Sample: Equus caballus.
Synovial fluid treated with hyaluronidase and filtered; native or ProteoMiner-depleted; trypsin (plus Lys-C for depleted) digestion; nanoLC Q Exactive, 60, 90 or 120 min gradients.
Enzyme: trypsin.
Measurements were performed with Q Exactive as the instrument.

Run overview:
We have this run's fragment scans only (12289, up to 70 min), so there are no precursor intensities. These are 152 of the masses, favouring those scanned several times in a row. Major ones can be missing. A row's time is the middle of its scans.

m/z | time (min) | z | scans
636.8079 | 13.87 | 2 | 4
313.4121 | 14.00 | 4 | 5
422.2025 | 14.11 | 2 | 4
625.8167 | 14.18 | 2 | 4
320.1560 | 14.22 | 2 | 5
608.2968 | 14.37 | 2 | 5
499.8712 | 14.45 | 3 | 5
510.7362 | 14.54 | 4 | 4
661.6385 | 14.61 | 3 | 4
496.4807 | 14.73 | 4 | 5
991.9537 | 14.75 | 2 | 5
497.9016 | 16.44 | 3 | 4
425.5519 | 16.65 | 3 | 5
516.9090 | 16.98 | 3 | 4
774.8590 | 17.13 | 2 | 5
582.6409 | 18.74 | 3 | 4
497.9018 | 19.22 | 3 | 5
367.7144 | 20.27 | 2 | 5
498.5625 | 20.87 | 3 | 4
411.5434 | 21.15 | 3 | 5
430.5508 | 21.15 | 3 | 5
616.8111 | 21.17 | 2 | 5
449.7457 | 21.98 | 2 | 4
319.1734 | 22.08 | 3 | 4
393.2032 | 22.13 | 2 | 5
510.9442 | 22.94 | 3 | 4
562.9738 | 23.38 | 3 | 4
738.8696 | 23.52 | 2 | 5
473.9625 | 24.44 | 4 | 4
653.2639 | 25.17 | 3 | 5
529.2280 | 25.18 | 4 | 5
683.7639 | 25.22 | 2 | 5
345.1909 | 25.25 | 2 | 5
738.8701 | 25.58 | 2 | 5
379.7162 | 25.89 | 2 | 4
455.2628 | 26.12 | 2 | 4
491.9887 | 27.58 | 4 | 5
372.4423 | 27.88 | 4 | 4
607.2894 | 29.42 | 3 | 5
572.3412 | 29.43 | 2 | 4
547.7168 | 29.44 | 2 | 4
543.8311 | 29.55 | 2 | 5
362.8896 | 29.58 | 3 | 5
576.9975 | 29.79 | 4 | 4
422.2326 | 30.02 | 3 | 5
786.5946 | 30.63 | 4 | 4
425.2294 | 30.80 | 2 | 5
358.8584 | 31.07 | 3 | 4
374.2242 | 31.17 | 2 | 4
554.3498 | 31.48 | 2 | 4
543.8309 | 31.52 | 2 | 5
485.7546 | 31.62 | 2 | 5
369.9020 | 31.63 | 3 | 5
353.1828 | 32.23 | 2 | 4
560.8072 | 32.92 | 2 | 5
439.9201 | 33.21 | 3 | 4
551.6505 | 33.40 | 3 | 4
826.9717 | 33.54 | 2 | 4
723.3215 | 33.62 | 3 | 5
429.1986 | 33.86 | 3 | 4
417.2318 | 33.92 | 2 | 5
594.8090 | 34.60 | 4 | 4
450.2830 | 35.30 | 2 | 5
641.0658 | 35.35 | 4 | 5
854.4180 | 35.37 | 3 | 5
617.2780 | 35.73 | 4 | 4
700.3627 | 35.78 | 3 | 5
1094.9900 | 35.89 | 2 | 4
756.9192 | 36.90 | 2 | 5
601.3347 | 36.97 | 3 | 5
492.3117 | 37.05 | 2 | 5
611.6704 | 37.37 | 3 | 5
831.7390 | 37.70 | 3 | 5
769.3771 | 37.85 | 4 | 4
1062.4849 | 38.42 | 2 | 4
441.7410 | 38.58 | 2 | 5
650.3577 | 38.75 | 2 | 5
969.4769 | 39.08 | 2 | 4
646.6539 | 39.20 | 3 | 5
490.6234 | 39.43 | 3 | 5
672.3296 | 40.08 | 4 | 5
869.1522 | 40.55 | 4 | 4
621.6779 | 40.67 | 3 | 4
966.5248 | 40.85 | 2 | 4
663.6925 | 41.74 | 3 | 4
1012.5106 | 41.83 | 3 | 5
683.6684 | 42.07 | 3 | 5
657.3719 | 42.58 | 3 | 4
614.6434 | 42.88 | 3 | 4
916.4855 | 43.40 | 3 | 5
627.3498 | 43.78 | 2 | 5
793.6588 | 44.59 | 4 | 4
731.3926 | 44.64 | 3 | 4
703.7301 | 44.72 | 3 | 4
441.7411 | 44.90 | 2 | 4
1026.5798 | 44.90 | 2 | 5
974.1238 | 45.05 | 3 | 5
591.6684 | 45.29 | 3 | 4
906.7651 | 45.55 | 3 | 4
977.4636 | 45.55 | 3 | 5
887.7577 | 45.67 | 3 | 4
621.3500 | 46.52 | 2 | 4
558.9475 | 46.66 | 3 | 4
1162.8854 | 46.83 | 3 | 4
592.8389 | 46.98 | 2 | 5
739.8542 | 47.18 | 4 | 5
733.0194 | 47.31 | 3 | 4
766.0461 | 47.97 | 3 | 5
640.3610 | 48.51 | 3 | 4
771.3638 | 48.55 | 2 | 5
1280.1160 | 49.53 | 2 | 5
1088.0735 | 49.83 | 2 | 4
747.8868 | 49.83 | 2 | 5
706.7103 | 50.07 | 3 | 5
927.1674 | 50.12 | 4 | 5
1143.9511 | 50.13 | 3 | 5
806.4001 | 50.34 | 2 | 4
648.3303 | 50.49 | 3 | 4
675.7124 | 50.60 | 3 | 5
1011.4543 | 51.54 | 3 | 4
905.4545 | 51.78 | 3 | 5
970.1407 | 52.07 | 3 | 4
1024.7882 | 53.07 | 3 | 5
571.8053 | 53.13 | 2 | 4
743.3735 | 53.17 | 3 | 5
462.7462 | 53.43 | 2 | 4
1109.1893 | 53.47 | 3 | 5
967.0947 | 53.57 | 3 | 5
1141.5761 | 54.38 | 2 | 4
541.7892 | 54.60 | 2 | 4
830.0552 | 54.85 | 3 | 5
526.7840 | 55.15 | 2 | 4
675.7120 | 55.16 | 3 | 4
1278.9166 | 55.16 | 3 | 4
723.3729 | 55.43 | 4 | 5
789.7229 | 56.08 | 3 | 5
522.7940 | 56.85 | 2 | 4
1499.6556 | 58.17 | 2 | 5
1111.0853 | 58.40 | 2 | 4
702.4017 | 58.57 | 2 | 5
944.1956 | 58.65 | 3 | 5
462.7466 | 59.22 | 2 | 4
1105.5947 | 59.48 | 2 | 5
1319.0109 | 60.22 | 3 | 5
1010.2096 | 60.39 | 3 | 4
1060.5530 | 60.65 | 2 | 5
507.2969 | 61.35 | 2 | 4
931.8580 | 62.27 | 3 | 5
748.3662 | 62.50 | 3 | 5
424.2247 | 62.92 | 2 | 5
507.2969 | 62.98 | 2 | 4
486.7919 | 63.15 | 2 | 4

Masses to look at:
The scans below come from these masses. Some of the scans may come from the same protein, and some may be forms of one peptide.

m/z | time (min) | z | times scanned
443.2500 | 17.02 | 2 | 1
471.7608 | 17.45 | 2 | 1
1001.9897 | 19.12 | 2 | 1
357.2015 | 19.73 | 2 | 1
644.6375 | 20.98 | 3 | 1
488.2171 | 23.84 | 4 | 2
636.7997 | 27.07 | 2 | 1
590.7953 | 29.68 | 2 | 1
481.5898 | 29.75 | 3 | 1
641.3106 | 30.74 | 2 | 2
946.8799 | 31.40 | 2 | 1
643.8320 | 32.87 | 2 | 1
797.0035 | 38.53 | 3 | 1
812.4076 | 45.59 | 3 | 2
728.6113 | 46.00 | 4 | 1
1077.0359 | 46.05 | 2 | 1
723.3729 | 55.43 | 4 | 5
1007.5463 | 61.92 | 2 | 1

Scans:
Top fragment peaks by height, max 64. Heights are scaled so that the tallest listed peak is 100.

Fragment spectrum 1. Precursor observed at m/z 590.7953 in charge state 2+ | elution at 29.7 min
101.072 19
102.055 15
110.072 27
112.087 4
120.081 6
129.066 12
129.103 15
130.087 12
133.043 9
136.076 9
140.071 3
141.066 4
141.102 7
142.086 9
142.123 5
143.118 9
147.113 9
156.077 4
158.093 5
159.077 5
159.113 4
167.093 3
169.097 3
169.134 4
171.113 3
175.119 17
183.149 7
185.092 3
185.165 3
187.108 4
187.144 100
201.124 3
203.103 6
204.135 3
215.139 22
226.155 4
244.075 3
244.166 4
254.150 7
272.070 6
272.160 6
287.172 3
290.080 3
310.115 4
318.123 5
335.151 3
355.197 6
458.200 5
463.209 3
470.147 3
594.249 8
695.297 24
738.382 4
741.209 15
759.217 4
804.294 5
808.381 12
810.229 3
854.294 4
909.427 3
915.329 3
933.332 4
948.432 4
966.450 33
Fragment ions:
- 187.144: a2+
- 966.450: y8+
- 695.297: y5+
- 215.139: b2+
- 101.072: imm Q
- 175.119: y1+
- 808.381: y6+
- 133.043: imm C(cam)
- 143.118: LG-CO internal
- 594.249: y4+
- 254.150: b3-H2O+
- 272.160: b3+
- 355.197: b4-H2O+
- 159.077: GT internal
- 318.123: y2-NH3+
- 158.093: y1-NH3+
- 141.066: GT-H2O internal
- 112.087: imm R-NH3
- 948.432: y8-H2O+
- 244.166: a3+
- 171.113: LG internal
- 909.427: y7+
- 463.209: y3+
- 335.151: y2+
Best match: TLGTITMQC[+57.0215]R - firm, 99%

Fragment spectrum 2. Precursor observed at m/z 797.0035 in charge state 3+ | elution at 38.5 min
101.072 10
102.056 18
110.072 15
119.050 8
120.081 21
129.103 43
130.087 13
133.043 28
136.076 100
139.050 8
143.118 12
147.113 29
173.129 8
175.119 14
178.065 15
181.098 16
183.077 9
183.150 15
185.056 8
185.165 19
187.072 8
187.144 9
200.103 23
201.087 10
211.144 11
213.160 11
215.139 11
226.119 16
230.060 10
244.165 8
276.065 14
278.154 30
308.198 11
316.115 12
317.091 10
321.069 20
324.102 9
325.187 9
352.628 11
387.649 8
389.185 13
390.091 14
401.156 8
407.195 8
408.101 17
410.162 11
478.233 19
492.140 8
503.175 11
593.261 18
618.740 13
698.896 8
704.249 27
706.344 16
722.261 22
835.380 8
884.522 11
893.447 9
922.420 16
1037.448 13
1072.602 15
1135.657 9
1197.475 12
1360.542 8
Fragment ions:
- 136.076: imm Y
- 129.103: y1-H2O+
- 278.154: y2+
- 147.113: y1+
- 133.043: a1+
- 704.249: b6-H2O+
- 722.261: b6+
- 321.069: b2+
- 478.233: y4+
- 593.261: y5+
- 102.056: imm E
- 408.101: b3+
- 706.344: y6+
- 922.420: y8+
- 183.150: PL-CO internal
- 276.065: C[+57.0215]D internal
- 390.091: b3-H2O+
- 1037.448: y9+
- 130.087: y1-NH3+
- 389.185: y3-H2O+
- 1197.475: y10+
- 316.115: DAE internal
- 211.144: PL internal
- 503.175: b4-H2O+
- 308.198: PPL internal
- 201.087: AE internal
- 183.077: AE-H2O internal
- 324.102: YC[+57.0215] internal
- 187.072: DA internal
- 492.140: C[+57.0215]DSE internal
- 1360.542: y11+
- 835.380: y7+
- 407.195: y3+
Best match: C[+57.0215]C[+57.0215]SINSPPLYC[+57.0215]DSEIDAEMK - firm, 99%

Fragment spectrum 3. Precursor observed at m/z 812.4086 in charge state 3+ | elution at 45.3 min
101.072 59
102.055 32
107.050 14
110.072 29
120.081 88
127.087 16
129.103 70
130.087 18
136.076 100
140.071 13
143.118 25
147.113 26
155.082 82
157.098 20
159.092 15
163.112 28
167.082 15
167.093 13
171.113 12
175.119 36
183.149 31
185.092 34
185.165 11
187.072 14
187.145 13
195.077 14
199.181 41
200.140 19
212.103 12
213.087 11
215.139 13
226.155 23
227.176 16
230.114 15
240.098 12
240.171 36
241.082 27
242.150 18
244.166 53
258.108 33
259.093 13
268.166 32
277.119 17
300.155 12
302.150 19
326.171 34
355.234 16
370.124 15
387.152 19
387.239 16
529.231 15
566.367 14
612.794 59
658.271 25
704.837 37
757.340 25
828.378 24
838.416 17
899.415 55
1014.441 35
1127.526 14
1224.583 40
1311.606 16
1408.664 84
Fragment ions:
- 120.081: imm F
- 1408.664: y12+
- 101.072: imm Q
- 612.794: y10++
- 899.415: y7+
- 199.181: a2+
- 1224.583: y10+
- 704.837: y12++
- 175.119: y1+
- 1014.441: y8+
- 326.171: PLD internal
- 258.108: DAA internal
- 268.166: PGI internal
- 102.055: imm E
- 110.072: imm H
- 757.340: y5+
- 658.271: y4+
- 828.378: y6+
- 302.150: FPG internal
- 387.152: QEE internal
- 242.150: AAV internal
- 838.416: y15++
- 1311.606: y11+
- 227.176: b2+
- 355.234: b3+
- 529.231: y3+
- 1127.526: y9+
- 300.155: LDA internal
Best match: LLQEEFPGIPSPLDAAVEC[+57.0215]H[+57.0215]R - good, 90%

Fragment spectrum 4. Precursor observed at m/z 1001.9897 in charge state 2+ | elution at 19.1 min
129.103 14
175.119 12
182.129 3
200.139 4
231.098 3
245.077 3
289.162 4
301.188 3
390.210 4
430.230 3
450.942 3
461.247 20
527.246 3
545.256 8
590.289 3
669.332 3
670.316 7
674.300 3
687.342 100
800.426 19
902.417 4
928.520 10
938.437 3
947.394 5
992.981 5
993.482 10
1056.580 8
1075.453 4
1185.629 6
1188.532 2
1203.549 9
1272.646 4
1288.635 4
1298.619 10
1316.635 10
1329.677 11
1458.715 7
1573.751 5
Fragment ions:
- 687.342: y6+
- 461.247: y4+
- 800.426: y7+
- 175.119: y1+
- 1329.677: y12+
- 993.482: prec-NH3++
- 1316.635: b12+
- 928.520: y8+
- 1298.619: b12-H2O+
- 1203.549: b11+
- 545.256: b5+
- 1056.580: y9+
- 1458.715: y13+
- 670.316: y6-NH3+
- 1185.629: y10+
- 947.394: b9+
- 1573.751: y14+
- 992.981: prec-H2O++
- 390.210: y3+
- 200.139: b2+
- 902.417: y16++
- 1075.453: b10+
- 1272.646: y11+
- 289.162: y2+
- 1288.635: a12+
- 590.289: y5+
- 231.098: TE internal
- 301.188: b3+
- 430.230: b4+
- 182.129: b2-H2O+
- 669.332: y6-H2O+
- 674.300: b6+
- 245.077: ED internal
- 527.246: b5-H2O+
Best match: KATEDEGSEQKIPEATNR - firm, 99%

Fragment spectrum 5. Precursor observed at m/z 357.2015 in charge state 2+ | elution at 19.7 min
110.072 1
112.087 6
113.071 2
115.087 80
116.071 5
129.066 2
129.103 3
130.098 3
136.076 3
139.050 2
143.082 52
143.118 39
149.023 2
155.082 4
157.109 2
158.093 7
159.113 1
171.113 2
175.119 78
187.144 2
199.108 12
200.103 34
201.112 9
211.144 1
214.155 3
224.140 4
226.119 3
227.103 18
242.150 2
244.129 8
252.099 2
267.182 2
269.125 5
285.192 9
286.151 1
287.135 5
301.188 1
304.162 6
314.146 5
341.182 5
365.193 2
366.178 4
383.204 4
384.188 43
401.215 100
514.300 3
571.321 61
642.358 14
Fragment ions:
- 401.215: y3+
- 115.087: a2+
- 175.119: y1+
- 571.321: y5+
- 143.082: b2+
- 384.188: y3-NH3+
- 143.118: LG-CO internal
- 227.103: PE internal
- 642.358: y6+
- 199.108: PE-CO internal
- 158.093: y1-NH3+
- 112.087: imm R-NH3
- 304.162: y2+
- 287.135: y2-NH3+
- 383.204: y3-H2O+
- 155.082: GP internal
- 171.113: LG internal
- 157.109: y1-H2O+
- 242.150: ALG internal
- 286.151: y2-H2O+
Best match: AALGPER - tentative, 50%; AAGLPER - tentative, 45%

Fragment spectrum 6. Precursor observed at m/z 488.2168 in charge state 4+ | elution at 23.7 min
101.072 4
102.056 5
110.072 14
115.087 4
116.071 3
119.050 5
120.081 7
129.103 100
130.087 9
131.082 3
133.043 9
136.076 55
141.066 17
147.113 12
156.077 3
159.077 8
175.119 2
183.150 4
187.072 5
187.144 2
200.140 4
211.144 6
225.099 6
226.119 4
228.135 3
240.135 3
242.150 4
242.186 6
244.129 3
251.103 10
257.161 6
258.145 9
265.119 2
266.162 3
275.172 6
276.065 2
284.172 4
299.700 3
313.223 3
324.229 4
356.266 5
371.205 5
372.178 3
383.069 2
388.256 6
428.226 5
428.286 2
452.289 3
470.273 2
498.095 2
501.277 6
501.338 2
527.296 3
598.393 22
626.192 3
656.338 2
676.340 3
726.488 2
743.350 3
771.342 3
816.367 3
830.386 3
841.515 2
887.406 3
Fragment ions:
- 129.103: y1-H2O+
- 136.076: imm Y
- 110.072: imm H
- 147.113: y1+
- 133.043: imm C(cam)
- 130.087: y1-NH3+
- 159.077: a2+
- 371.205: y3+
- 187.072: b2+
- 102.056: imm E
- 284.172: y2+
- 816.367: y6+
- 266.162: y2-H2O+
- 887.406: y7+
- 656.338: y5+
- 470.273: y4+
Best match: ADYEAHNVYAC[+57.0215]E[+57.0215]VSHK - fair, 70%

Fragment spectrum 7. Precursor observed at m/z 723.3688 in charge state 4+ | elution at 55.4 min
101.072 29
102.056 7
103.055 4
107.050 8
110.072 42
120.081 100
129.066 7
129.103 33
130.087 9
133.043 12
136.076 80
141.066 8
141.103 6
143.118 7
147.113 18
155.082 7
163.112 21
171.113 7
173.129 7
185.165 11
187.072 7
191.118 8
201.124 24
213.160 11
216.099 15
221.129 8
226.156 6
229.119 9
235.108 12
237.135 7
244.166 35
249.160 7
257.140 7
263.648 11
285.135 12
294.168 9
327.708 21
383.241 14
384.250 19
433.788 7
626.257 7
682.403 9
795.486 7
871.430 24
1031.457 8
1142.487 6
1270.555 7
Fragment ions: no assignments
Best match: none found

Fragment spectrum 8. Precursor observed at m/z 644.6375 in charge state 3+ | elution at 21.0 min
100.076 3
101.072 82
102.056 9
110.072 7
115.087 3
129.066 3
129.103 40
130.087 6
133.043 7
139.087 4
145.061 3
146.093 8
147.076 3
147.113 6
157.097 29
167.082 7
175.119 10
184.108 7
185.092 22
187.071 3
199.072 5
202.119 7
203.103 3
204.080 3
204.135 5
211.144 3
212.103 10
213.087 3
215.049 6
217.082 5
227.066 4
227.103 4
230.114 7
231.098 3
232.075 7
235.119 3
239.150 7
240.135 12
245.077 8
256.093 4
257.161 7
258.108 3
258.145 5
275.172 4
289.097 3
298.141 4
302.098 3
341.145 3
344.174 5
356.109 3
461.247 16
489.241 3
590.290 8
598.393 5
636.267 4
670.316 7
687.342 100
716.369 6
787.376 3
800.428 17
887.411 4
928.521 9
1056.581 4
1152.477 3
Against scan 4, this peptide measures about 71.07 Da lighter. Recurring here: scan 4's y1+, y4+, y5+, y6+, y7+, y8+ and y9+. Shifted by that mass: scan 4's b2+ to 129.066 (b1+ here), b3+ to 230.114 (b2+ here).
Fragment ions:
- 687.342: y6+
- 101.072: a1+
- 800.428: y7+
- 461.247: y4+
- 175.119: y1+
- 212.103: b2-H2O+
- 102.056: imm E
- 928.521: y8+
- 245.077: ED internal
- 590.290: y5+
- 670.316: y6-NH3+
- 257.161: QK internal
- 230.114: b2+
- 202.119: a2+
- 344.174: y6++
- 199.072: SE-H2O internal
- 217.082: SE internal
- 227.103: PE internal
- 298.141: PEA internal
- 227.066: ED-H2O internal
- 1056.581: y9+
- 302.098: DEG internal
- 211.144: IP internal
- 213.087: TE-H2O internal
- 231.098: TE internal
- 258.108: EQ internal
- 203.103: TE-CO internal
- 187.071: EG internal
- 787.376: y14++
- 129.066: b1+
- 145.061: GS internal
- 341.145: b3-H2O+
Best match: [+57.0215]-ATEDEGSEQKIPEATNR - good, 85%

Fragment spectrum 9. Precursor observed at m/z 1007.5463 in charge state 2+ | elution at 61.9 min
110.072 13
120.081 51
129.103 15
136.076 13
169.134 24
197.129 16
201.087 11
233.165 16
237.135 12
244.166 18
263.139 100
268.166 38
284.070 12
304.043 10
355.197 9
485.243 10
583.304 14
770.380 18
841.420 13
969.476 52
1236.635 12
Fragment ions:
- 263.139: y2+
- 969.476: b9+
- 120.081: imm F
- 268.166: PVA internal
- 169.134: PV-CO internal
- 770.380: b7+
- 197.129: PV internal
- 583.304: b11++
- 841.420: b8+
- 110.072: imm H
- 1236.635: b12+
- 237.135: b2+
- 485.243: b9++
Best match: HVSLEGFAQPVAVFLGVPF - good, 90%

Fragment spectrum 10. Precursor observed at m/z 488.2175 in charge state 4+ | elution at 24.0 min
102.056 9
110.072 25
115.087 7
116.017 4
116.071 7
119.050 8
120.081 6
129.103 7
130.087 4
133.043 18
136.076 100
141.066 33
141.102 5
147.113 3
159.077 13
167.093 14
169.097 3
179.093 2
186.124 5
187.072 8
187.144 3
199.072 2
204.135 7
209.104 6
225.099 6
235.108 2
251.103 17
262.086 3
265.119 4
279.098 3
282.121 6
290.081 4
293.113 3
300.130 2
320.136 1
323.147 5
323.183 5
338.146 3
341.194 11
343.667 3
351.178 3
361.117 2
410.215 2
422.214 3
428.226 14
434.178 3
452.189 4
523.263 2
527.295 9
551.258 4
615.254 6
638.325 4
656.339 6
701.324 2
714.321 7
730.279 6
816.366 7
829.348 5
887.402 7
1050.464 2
Fragment ions:
- 136.076: imm Y
- 110.072: imm H
- 133.043: imm C(cam)
- 251.103: DY-CO internal
- 428.226: y3+
- 159.077: a2+
- 341.194: y2+
- 527.295: y4+
- 102.056: imm E
- 187.072: b2+
- 129.103: y1-H2O+
- 816.366: y6+
- 887.402: y7+
- 656.339: y5+
- 209.104: AH internal
- 282.121: SH[+57.0215] internal
- 323.147: AHN internal
- 323.183: y2-H2O+
- 452.189: EAHN internal
- 638.325: y5-H2O+
- 265.119: YE-CO internal
- 290.081: C[+57.0215]E internal
- 130.087: y1-NH3+
- 338.146: EAH internal
- 147.113: y1+
- 351.178: HNV internal
- 279.098: DY internal
- 262.086: C[+57.0215]E-CO internal
- 422.214: AHNV internal
- 293.113: YE internal
- 1050.464: y8+
- 410.215: y3-H2O+
- 235.108: YA internal
- 361.117: AC[+57.0215]E internal
- 320.136: EAH-H2O internal
Best match: ADYEAHNVYAC[+57.0215]EVSH[+57.0215]K - fair, 75%

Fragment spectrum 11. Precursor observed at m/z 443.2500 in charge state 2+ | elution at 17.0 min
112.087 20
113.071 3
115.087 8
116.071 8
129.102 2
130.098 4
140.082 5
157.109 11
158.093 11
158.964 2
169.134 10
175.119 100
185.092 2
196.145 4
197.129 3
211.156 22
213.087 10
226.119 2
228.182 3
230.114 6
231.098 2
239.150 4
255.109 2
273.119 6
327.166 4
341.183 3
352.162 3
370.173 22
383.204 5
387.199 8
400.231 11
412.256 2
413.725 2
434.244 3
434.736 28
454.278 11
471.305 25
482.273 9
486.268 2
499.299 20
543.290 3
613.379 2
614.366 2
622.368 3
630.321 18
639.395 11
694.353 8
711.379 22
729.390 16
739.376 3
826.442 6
Fragment ions:
- 175.119: y1+
- 434.736: prec-NH3++
- 471.305: a5+
- 711.379: b7+
- 370.173: y3-NH3+
- 112.087: imm R-NH3
- 499.299: b5+
- 630.321: y6+
- 729.390: y7+
- 158.093: y1-NH3+
- 400.231: b4+
- 157.109: y1-H2O+
- 169.134: VP-CO internal
- 213.087: PD internal
- 482.273: b5-NH3+
- 694.353: b7-NH3+
- 387.199: y3+
- 273.119: y2-NH3+
- 383.204: b4-NH3+
- 239.150: b2-NH3+
- 543.290: y5+
- 341.183: SGVP internal
- 197.129: VP internal
- 228.182: a2+
- 434.244: prec-H2O++
- 185.092: PD-CO internal
- 486.268: y4+
Best match: RVSGVPDR - firm, 99%

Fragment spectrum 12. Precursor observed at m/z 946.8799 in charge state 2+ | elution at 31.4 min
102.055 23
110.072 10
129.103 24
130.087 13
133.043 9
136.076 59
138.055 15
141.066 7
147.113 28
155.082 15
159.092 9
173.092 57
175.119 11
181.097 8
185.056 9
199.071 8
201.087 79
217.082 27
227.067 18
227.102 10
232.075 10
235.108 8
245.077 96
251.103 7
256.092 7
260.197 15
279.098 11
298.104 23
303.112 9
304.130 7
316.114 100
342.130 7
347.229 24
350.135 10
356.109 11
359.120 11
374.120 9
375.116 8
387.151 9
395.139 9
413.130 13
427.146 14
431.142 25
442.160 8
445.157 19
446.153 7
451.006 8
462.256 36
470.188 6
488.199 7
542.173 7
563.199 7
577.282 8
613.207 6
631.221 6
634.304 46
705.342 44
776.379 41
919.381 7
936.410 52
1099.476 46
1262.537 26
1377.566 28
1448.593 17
Fragment ions:
- 316.114: b3+
- 245.077: ED internal
- 201.087: b2+
- 136.076: imm Y
- 173.092: a2+
- 936.410: y9+
- 1099.476: y10+
- 634.304: y6+
- 705.342: y7+
- 776.379: y8+
- 462.256: y4+
- 1377.566: y12+
- 217.082: ED-CO internal
- 1262.537: y11+
- 298.104: b3-H2O+
- 102.055: imm E
- 445.157: b4+
- 227.067: ED-H2O internal
- 1448.593: y13+
- 427.146: b4-H2O+
- 279.098: DY internal
- 356.109: EDE-H2O internal
- 175.119: y1+
- 232.075: C[+57.0215]A internal
- 350.135: ADY internal
- 374.120: EDE internal
- 133.043: imm C(cam)
- 303.112: C[+57.0215]AA internal
- 442.160: DYY internal
- 577.282: y5+
- 919.381: y9-NH3+
- 251.103: DY-CO internal
- 631.221: b6+
- 613.207: b6-H2O+
Best match: AEDEADYYC[+57.0215]AAGDSSLR - good, 90%

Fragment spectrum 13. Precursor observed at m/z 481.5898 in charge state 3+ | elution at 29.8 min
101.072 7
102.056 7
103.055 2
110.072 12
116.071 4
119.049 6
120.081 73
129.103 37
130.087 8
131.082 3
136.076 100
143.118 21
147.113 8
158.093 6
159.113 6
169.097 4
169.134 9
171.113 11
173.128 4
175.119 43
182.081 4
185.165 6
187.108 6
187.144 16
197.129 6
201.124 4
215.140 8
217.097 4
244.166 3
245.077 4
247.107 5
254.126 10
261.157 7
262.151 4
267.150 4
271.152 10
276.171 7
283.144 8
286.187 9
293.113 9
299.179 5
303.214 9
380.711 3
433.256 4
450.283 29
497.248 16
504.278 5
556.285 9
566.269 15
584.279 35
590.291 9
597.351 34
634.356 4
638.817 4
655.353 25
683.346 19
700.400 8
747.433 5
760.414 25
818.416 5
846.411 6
Fragment ions:
- 136.076: imm Y
- 120.081: imm F
- 175.119: y1+
- 584.279: b5+
- 597.351: y4+
- 450.283: y3+
- 760.414: y5+
- 655.353: a6+
- 683.346: b6+
- 497.248: b4+
- 566.269: b5-H2O+
- 271.152: b2+
- 254.126: b2-NH3+
- 303.214: y2+
- 286.187: y2-NH3+
- 556.285: a5+
- 102.056: imm E
- 276.171: FK internal
- 187.108: SV internal
- 159.113: SV-CO internal
- 846.411: b7+
- 158.093: y1-NH3+
- 299.179: y4++
- 818.416: a7+
- 433.256: y3-NH3+
- 169.097: SV-H2O internal
- 380.711: y5++
Best match: NRPESVYFFKR - firm, 99%

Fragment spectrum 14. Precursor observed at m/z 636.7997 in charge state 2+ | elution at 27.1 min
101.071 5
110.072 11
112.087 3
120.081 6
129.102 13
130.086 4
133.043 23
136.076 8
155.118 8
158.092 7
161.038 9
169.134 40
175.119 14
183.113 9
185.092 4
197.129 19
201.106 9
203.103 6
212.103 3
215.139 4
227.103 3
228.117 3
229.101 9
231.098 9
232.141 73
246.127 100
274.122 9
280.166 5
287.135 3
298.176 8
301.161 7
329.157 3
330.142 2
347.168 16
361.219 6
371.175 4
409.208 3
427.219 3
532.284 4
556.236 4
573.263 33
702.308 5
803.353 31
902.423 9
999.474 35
Fragment ions:
- 246.127: a2+
- 232.141: y2+
- 169.134: PV-CO internal
- 999.474: y9+
- 573.263: y5+
- 803.353: y7+
- 133.043: a1+
- 197.129: PV internal
- 347.168: y3+
- 175.119: y1+
- 231.098: TE internal
- 274.122: b2+
- 902.423: y8+
- 298.176: PVT internal
- 158.092: y1-NH3+
- 203.103: TE-CO internal
- 702.308: y6+
- 280.166: PVT-H2O internal
- 556.236: y5-NH3+
- 371.175: b3+
- 287.135: y5++
- 329.157: y3-H2O+
- 112.087: imm R-NH3
- 227.103: EP internal
- 427.219: PVTE internal
- 330.142: y3-NH3+
Best match: C[+57.0215]LPVTEPEN[+0.9840]GR - firm, 99%

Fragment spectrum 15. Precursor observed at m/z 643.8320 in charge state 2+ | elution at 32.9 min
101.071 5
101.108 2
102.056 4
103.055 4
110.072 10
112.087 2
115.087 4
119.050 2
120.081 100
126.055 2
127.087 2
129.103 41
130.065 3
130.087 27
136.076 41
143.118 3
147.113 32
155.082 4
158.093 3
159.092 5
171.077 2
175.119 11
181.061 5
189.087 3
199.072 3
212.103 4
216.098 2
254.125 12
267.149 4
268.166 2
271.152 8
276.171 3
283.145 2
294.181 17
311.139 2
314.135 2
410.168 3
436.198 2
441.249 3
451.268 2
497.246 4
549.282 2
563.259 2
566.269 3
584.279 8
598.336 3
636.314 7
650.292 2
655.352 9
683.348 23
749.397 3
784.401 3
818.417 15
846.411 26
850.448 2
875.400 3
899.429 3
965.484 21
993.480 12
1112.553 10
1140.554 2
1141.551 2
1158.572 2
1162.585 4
Against scan 13, the neutral mass is about 156.10 Da lighter. Shared peaks include that scan's b2+, b4+, b5+, b6+ and b7+. Moved by the same mass: scan 13's y2+ to 147.113 (y1+ here), y3+ to 294.181 (y2+ here), y4+ to 441.249 (y3+ here).
Fragment ions:
- 120.081: imm F
- 129.103: y1-H2O+
- 136.076: imm Y
- 147.113: y1+
- 130.087: y1-NH3+
- 846.411: b7+
- 683.348: b6+
- 965.484: a8+
- 294.181: y2+
- 818.417: a7+
- 993.480: b8+
- 254.125: b2-NH3+
- 1112.553: a9+
- 655.352: a6+
- 271.152: b2+
- 584.279: b5+
- 102.056: imm E
- 497.246: b4+
- 441.249: y3+
- 566.269: b5-H2O+
- 276.171: y2-H2O+
- 311.139: YF internal
- 283.145: YF-CO internal
- 101.108: imm K
- 1141.551: b9+ M+1
- 112.087: imm R-NH3
- 1140.554: b9+
- 314.135: PES internal
Best match: NRPESVYFFK - firm, 99%

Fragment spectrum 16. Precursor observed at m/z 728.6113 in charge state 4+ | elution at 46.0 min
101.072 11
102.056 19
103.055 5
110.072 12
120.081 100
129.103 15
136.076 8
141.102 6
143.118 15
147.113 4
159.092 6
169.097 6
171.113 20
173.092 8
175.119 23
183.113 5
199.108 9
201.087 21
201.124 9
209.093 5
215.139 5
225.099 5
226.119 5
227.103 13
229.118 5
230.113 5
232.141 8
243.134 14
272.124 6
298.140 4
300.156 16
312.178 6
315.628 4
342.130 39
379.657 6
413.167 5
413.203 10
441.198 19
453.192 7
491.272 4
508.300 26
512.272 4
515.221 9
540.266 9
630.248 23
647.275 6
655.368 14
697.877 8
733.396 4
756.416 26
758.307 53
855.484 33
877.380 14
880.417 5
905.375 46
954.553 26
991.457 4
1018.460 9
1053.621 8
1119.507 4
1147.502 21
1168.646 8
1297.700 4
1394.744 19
Fragment ions:
- 120.081: imm F
- 758.307: b6+
- 905.375: b7+
- 342.130: PED internal
- 855.484: y7+
- 954.553: y8+
- 508.300: y4+
- 756.416: y6+
- 175.119: y1+
- 630.248: b5+
- 1147.502: b9+
- 201.087: AE internal
- 171.113: VA internal
- 441.198: PEDV internal
- 1394.744: y12+
- 102.056: imm E
- 300.156: EVA internal
- 143.118: VA-CO internal
- 877.380: a7+
- 243.134: LE internal
- 655.368: y5+
- 227.103: PE internal
- 110.072: imm H
- 101.072: imm Q
- 1018.460: b8+
- 201.124: VT internal
- 515.221: b4+
- 540.266: PEDVV internal
- 199.108: PE-CO internal
- 1168.646: y10+
- 1053.621: y9+
- 173.092: AE-CO internal
- 697.877: y12++
- 453.192: b7++
- 312.178: y2+
- 272.124: AEA internal
- 169.097: AP internal
- 141.102: AP-CO internal
- 379.657: b6++
- 215.139: LE-CO internal
- 183.113: VT-H2O internal
- 229.118: EV internal
- 413.167: APED internal
- 209.093: PE-H2O internal
- 491.272: y4-NH3+
- 1119.507: a9+
- 298.140: EAP internal
- 315.628: b5++
- 733.396: y13++
- 1297.700: y11+
Best match: [+57.0215]-REGDDQFLEVAEAPEDVVVTFPVHR - tentative, 60%; RE[+57.0215]GDDQFLEVAEAPEDVVVTFPVHR - speculative, 5%

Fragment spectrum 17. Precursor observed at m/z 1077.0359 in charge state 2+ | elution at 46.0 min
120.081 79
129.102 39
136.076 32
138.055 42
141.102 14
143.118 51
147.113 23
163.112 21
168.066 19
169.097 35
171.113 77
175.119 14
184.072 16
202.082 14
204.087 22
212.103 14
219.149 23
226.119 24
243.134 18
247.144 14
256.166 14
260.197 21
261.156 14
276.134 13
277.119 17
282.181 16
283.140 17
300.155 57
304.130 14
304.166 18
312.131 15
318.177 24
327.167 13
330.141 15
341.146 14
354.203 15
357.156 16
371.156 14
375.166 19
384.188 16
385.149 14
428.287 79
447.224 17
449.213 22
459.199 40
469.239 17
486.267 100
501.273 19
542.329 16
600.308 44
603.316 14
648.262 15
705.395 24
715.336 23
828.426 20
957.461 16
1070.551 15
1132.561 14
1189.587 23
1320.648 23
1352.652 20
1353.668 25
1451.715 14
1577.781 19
Fragment ions:
- 486.267: y5+
- 120.081: imm F
- 600.308: y6+
- 459.199: b6-H2O+
- 129.102: y1-H2O+
- 136.076: imm Y
- 318.177: y3+
- 226.119: PAG internal
- 147.113: y1+
- 1320.648: y12+
- 715.336: y7+
- 828.426: y8+
- 1577.781: y15+
- 304.166: GFV internal
- 469.239: y5-NH3+
- 283.140: NPA internal
- 184.072: b3-H2O+
- 957.461: y9+
- 312.131: b5-H2O+
- 330.141: b5+
- 1070.551: y10+
- 261.156: y2+
- 202.082: b3+
- 276.134: AGF internal
Best match: GGSAGFVSGLSYLELDNPAGNK - firm, 99%

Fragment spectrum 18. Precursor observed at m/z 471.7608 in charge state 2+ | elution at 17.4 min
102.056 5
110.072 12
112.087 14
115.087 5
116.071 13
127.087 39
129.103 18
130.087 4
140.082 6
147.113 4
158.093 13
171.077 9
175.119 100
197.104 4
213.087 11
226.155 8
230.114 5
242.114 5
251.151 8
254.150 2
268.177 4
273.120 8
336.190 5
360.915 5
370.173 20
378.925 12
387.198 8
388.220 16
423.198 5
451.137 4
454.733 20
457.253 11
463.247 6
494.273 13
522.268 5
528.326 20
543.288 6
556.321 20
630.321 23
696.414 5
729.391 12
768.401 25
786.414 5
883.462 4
Against scan 11, this peptide measures about 57.02 Da heavier. The peaks in common include that scan's y1+, y3+, y5+, y6+ and y7+. Moved by the same mass: that scan's b4+ to 457.253, b5+ to 556.321, b7+ to 768.401.
Fragment ions:
- 175.119: y1+
- 768.401: b7+
- 630.321: y6+
- 556.321: b5+
- 528.326: a5+
- 370.173: y3-NH3+
- 112.087: imm R-NH3
- 158.093: y1-NH3+
- 729.391: y7+
- 457.253: b4+
- 213.087: PD internal
- 273.120: y2-NH3+
- 387.198: y3+
- 543.288: y5+
- 463.247: prec-NH3++
- 254.150: GVP internal
Best match: [+57.0215]-RVSGVPDR - fair, 75%

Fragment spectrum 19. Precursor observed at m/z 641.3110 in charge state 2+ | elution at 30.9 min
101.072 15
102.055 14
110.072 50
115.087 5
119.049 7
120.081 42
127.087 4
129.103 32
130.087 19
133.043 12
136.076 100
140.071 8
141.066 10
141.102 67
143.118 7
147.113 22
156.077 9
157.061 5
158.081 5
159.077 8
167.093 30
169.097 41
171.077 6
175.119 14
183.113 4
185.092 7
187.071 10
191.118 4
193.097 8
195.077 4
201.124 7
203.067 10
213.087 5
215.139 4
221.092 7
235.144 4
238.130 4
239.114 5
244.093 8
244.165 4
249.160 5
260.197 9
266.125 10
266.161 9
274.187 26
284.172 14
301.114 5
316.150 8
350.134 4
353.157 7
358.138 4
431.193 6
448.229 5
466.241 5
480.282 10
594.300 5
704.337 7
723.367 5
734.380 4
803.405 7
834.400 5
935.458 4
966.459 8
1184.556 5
Fragment ions:
- 136.076: imm Y
- 141.102: a2+
- 120.081: imm F
- 169.097: b2+
- 129.103: y1-H2O+
- 147.113: y1+
- 130.087: y1-NH3+
- 101.072: imm Q
- 102.055: imm E
- 480.282: y4+
- 187.071: EG internal
- 260.197: y2+
- 244.093: DQ internal
- 159.077: EG-CO internal
- 966.459: y8+
- 193.097: GY-CO internal
- 221.092: GY internal
- 431.193: b4+
- 834.400: y7-NH3+
- 1184.556: y10+
- 301.114: NEG internal
- 723.367: y6+
- 350.134: EGY internal
- 358.138: DQN internal
Best match: PAFDQNEGYLK - firm, 99%

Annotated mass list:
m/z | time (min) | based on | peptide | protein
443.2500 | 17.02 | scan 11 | RVSGVPDR | a variant or close relative of IGL
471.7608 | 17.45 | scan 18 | [+57.0215]-RVSGVPDR (uncertain) | a variant or close relative of IGL, if the peptide is right
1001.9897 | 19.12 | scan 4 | KATEDEGSEQKIPEATNR | SERPINC1
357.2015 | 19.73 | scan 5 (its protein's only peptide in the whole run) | AALGPER (uncertain) | IZUMO2, if the peptide is right (rests on one peptide)
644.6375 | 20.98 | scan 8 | [+57.0215]-ATEDEGSEQKIPEATNR | SERPINC1
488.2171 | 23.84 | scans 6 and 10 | ADYEAHNVYAC[+57.0215]EVSH[+57.0215]K (uncertain) | Ig-like domain-containing protein (A0A3Q2LJM7), if the peptide is right
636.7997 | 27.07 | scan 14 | C[+57.0215]LPVTEPEN[+0.9840]GR | CFH
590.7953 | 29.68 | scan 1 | TLGTITMQC[+57.0215]R | CFH
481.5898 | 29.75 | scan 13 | NRPESVYFFKR | SMB domain-containing protein (F6VTD3)
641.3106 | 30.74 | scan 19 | PAFDQNEGYLK | Carboxylic ester hydrolase (A0A9L0SFT5)
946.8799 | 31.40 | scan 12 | AEDEADYYC[+57.0215]AAGDSSLR | a variant or close relative of IGL
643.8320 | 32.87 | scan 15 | NRPESVYFFK | SMB domain-containing protein (F6VTD3)
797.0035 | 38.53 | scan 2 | C[+57.0215]C[+57.0215]SINSPPLYC[+57.0215]DSEIDAEMK | Vitamin D-binding protein (F6T0P6)
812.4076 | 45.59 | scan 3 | LLQEEFPGIPSPLDAAVEC[+57.0215]H[+57.0215]R | HPX
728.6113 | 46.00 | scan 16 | [+57.0215]-REGDDQFLEVAEAPEDVVVTFPVHR (uncertain) | A1BG, if the peptide is right
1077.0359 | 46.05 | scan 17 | GGSAGFVSGLSYLELDNPAGNK | Complement component C7 (A0A9L0TLN0)
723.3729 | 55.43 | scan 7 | unlabelled | -
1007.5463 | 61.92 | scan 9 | HVSLEGFAQPVAVFLGVPF | a variant or close relative of Carboxylic ester hydrolase (A0A9L0SFT5)

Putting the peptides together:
- Scans 1 and 14: 2 peptides of Complement factor H (CFH, F7E3H8). These scans cover residues 66-75 and 154-164 of its 1192 residues.
- Scans 4 and 8: 2 peptides of Antithrombin-III (SERPINC1, A0A9L0S3J2). These scans cover residues 123-140 of its 524 residues.
- Scans 9 and 19: 2 peptides of Carboxylic ester hydrolase (LOC100050685, A0A9L0SFT5) or of its close relatives.
- Scans 11 and 12: 2 peptides of Immmunoglobulin lambda light chain variable region (IGL, A0A0A1E6K4) or of its close relatives. Scan 18 may belong here too.
- Scans 13 and 15: 2 peptides of SMB domain-containing protein (F6VTD3). These scans cover residues 220-230 of its 374 residues.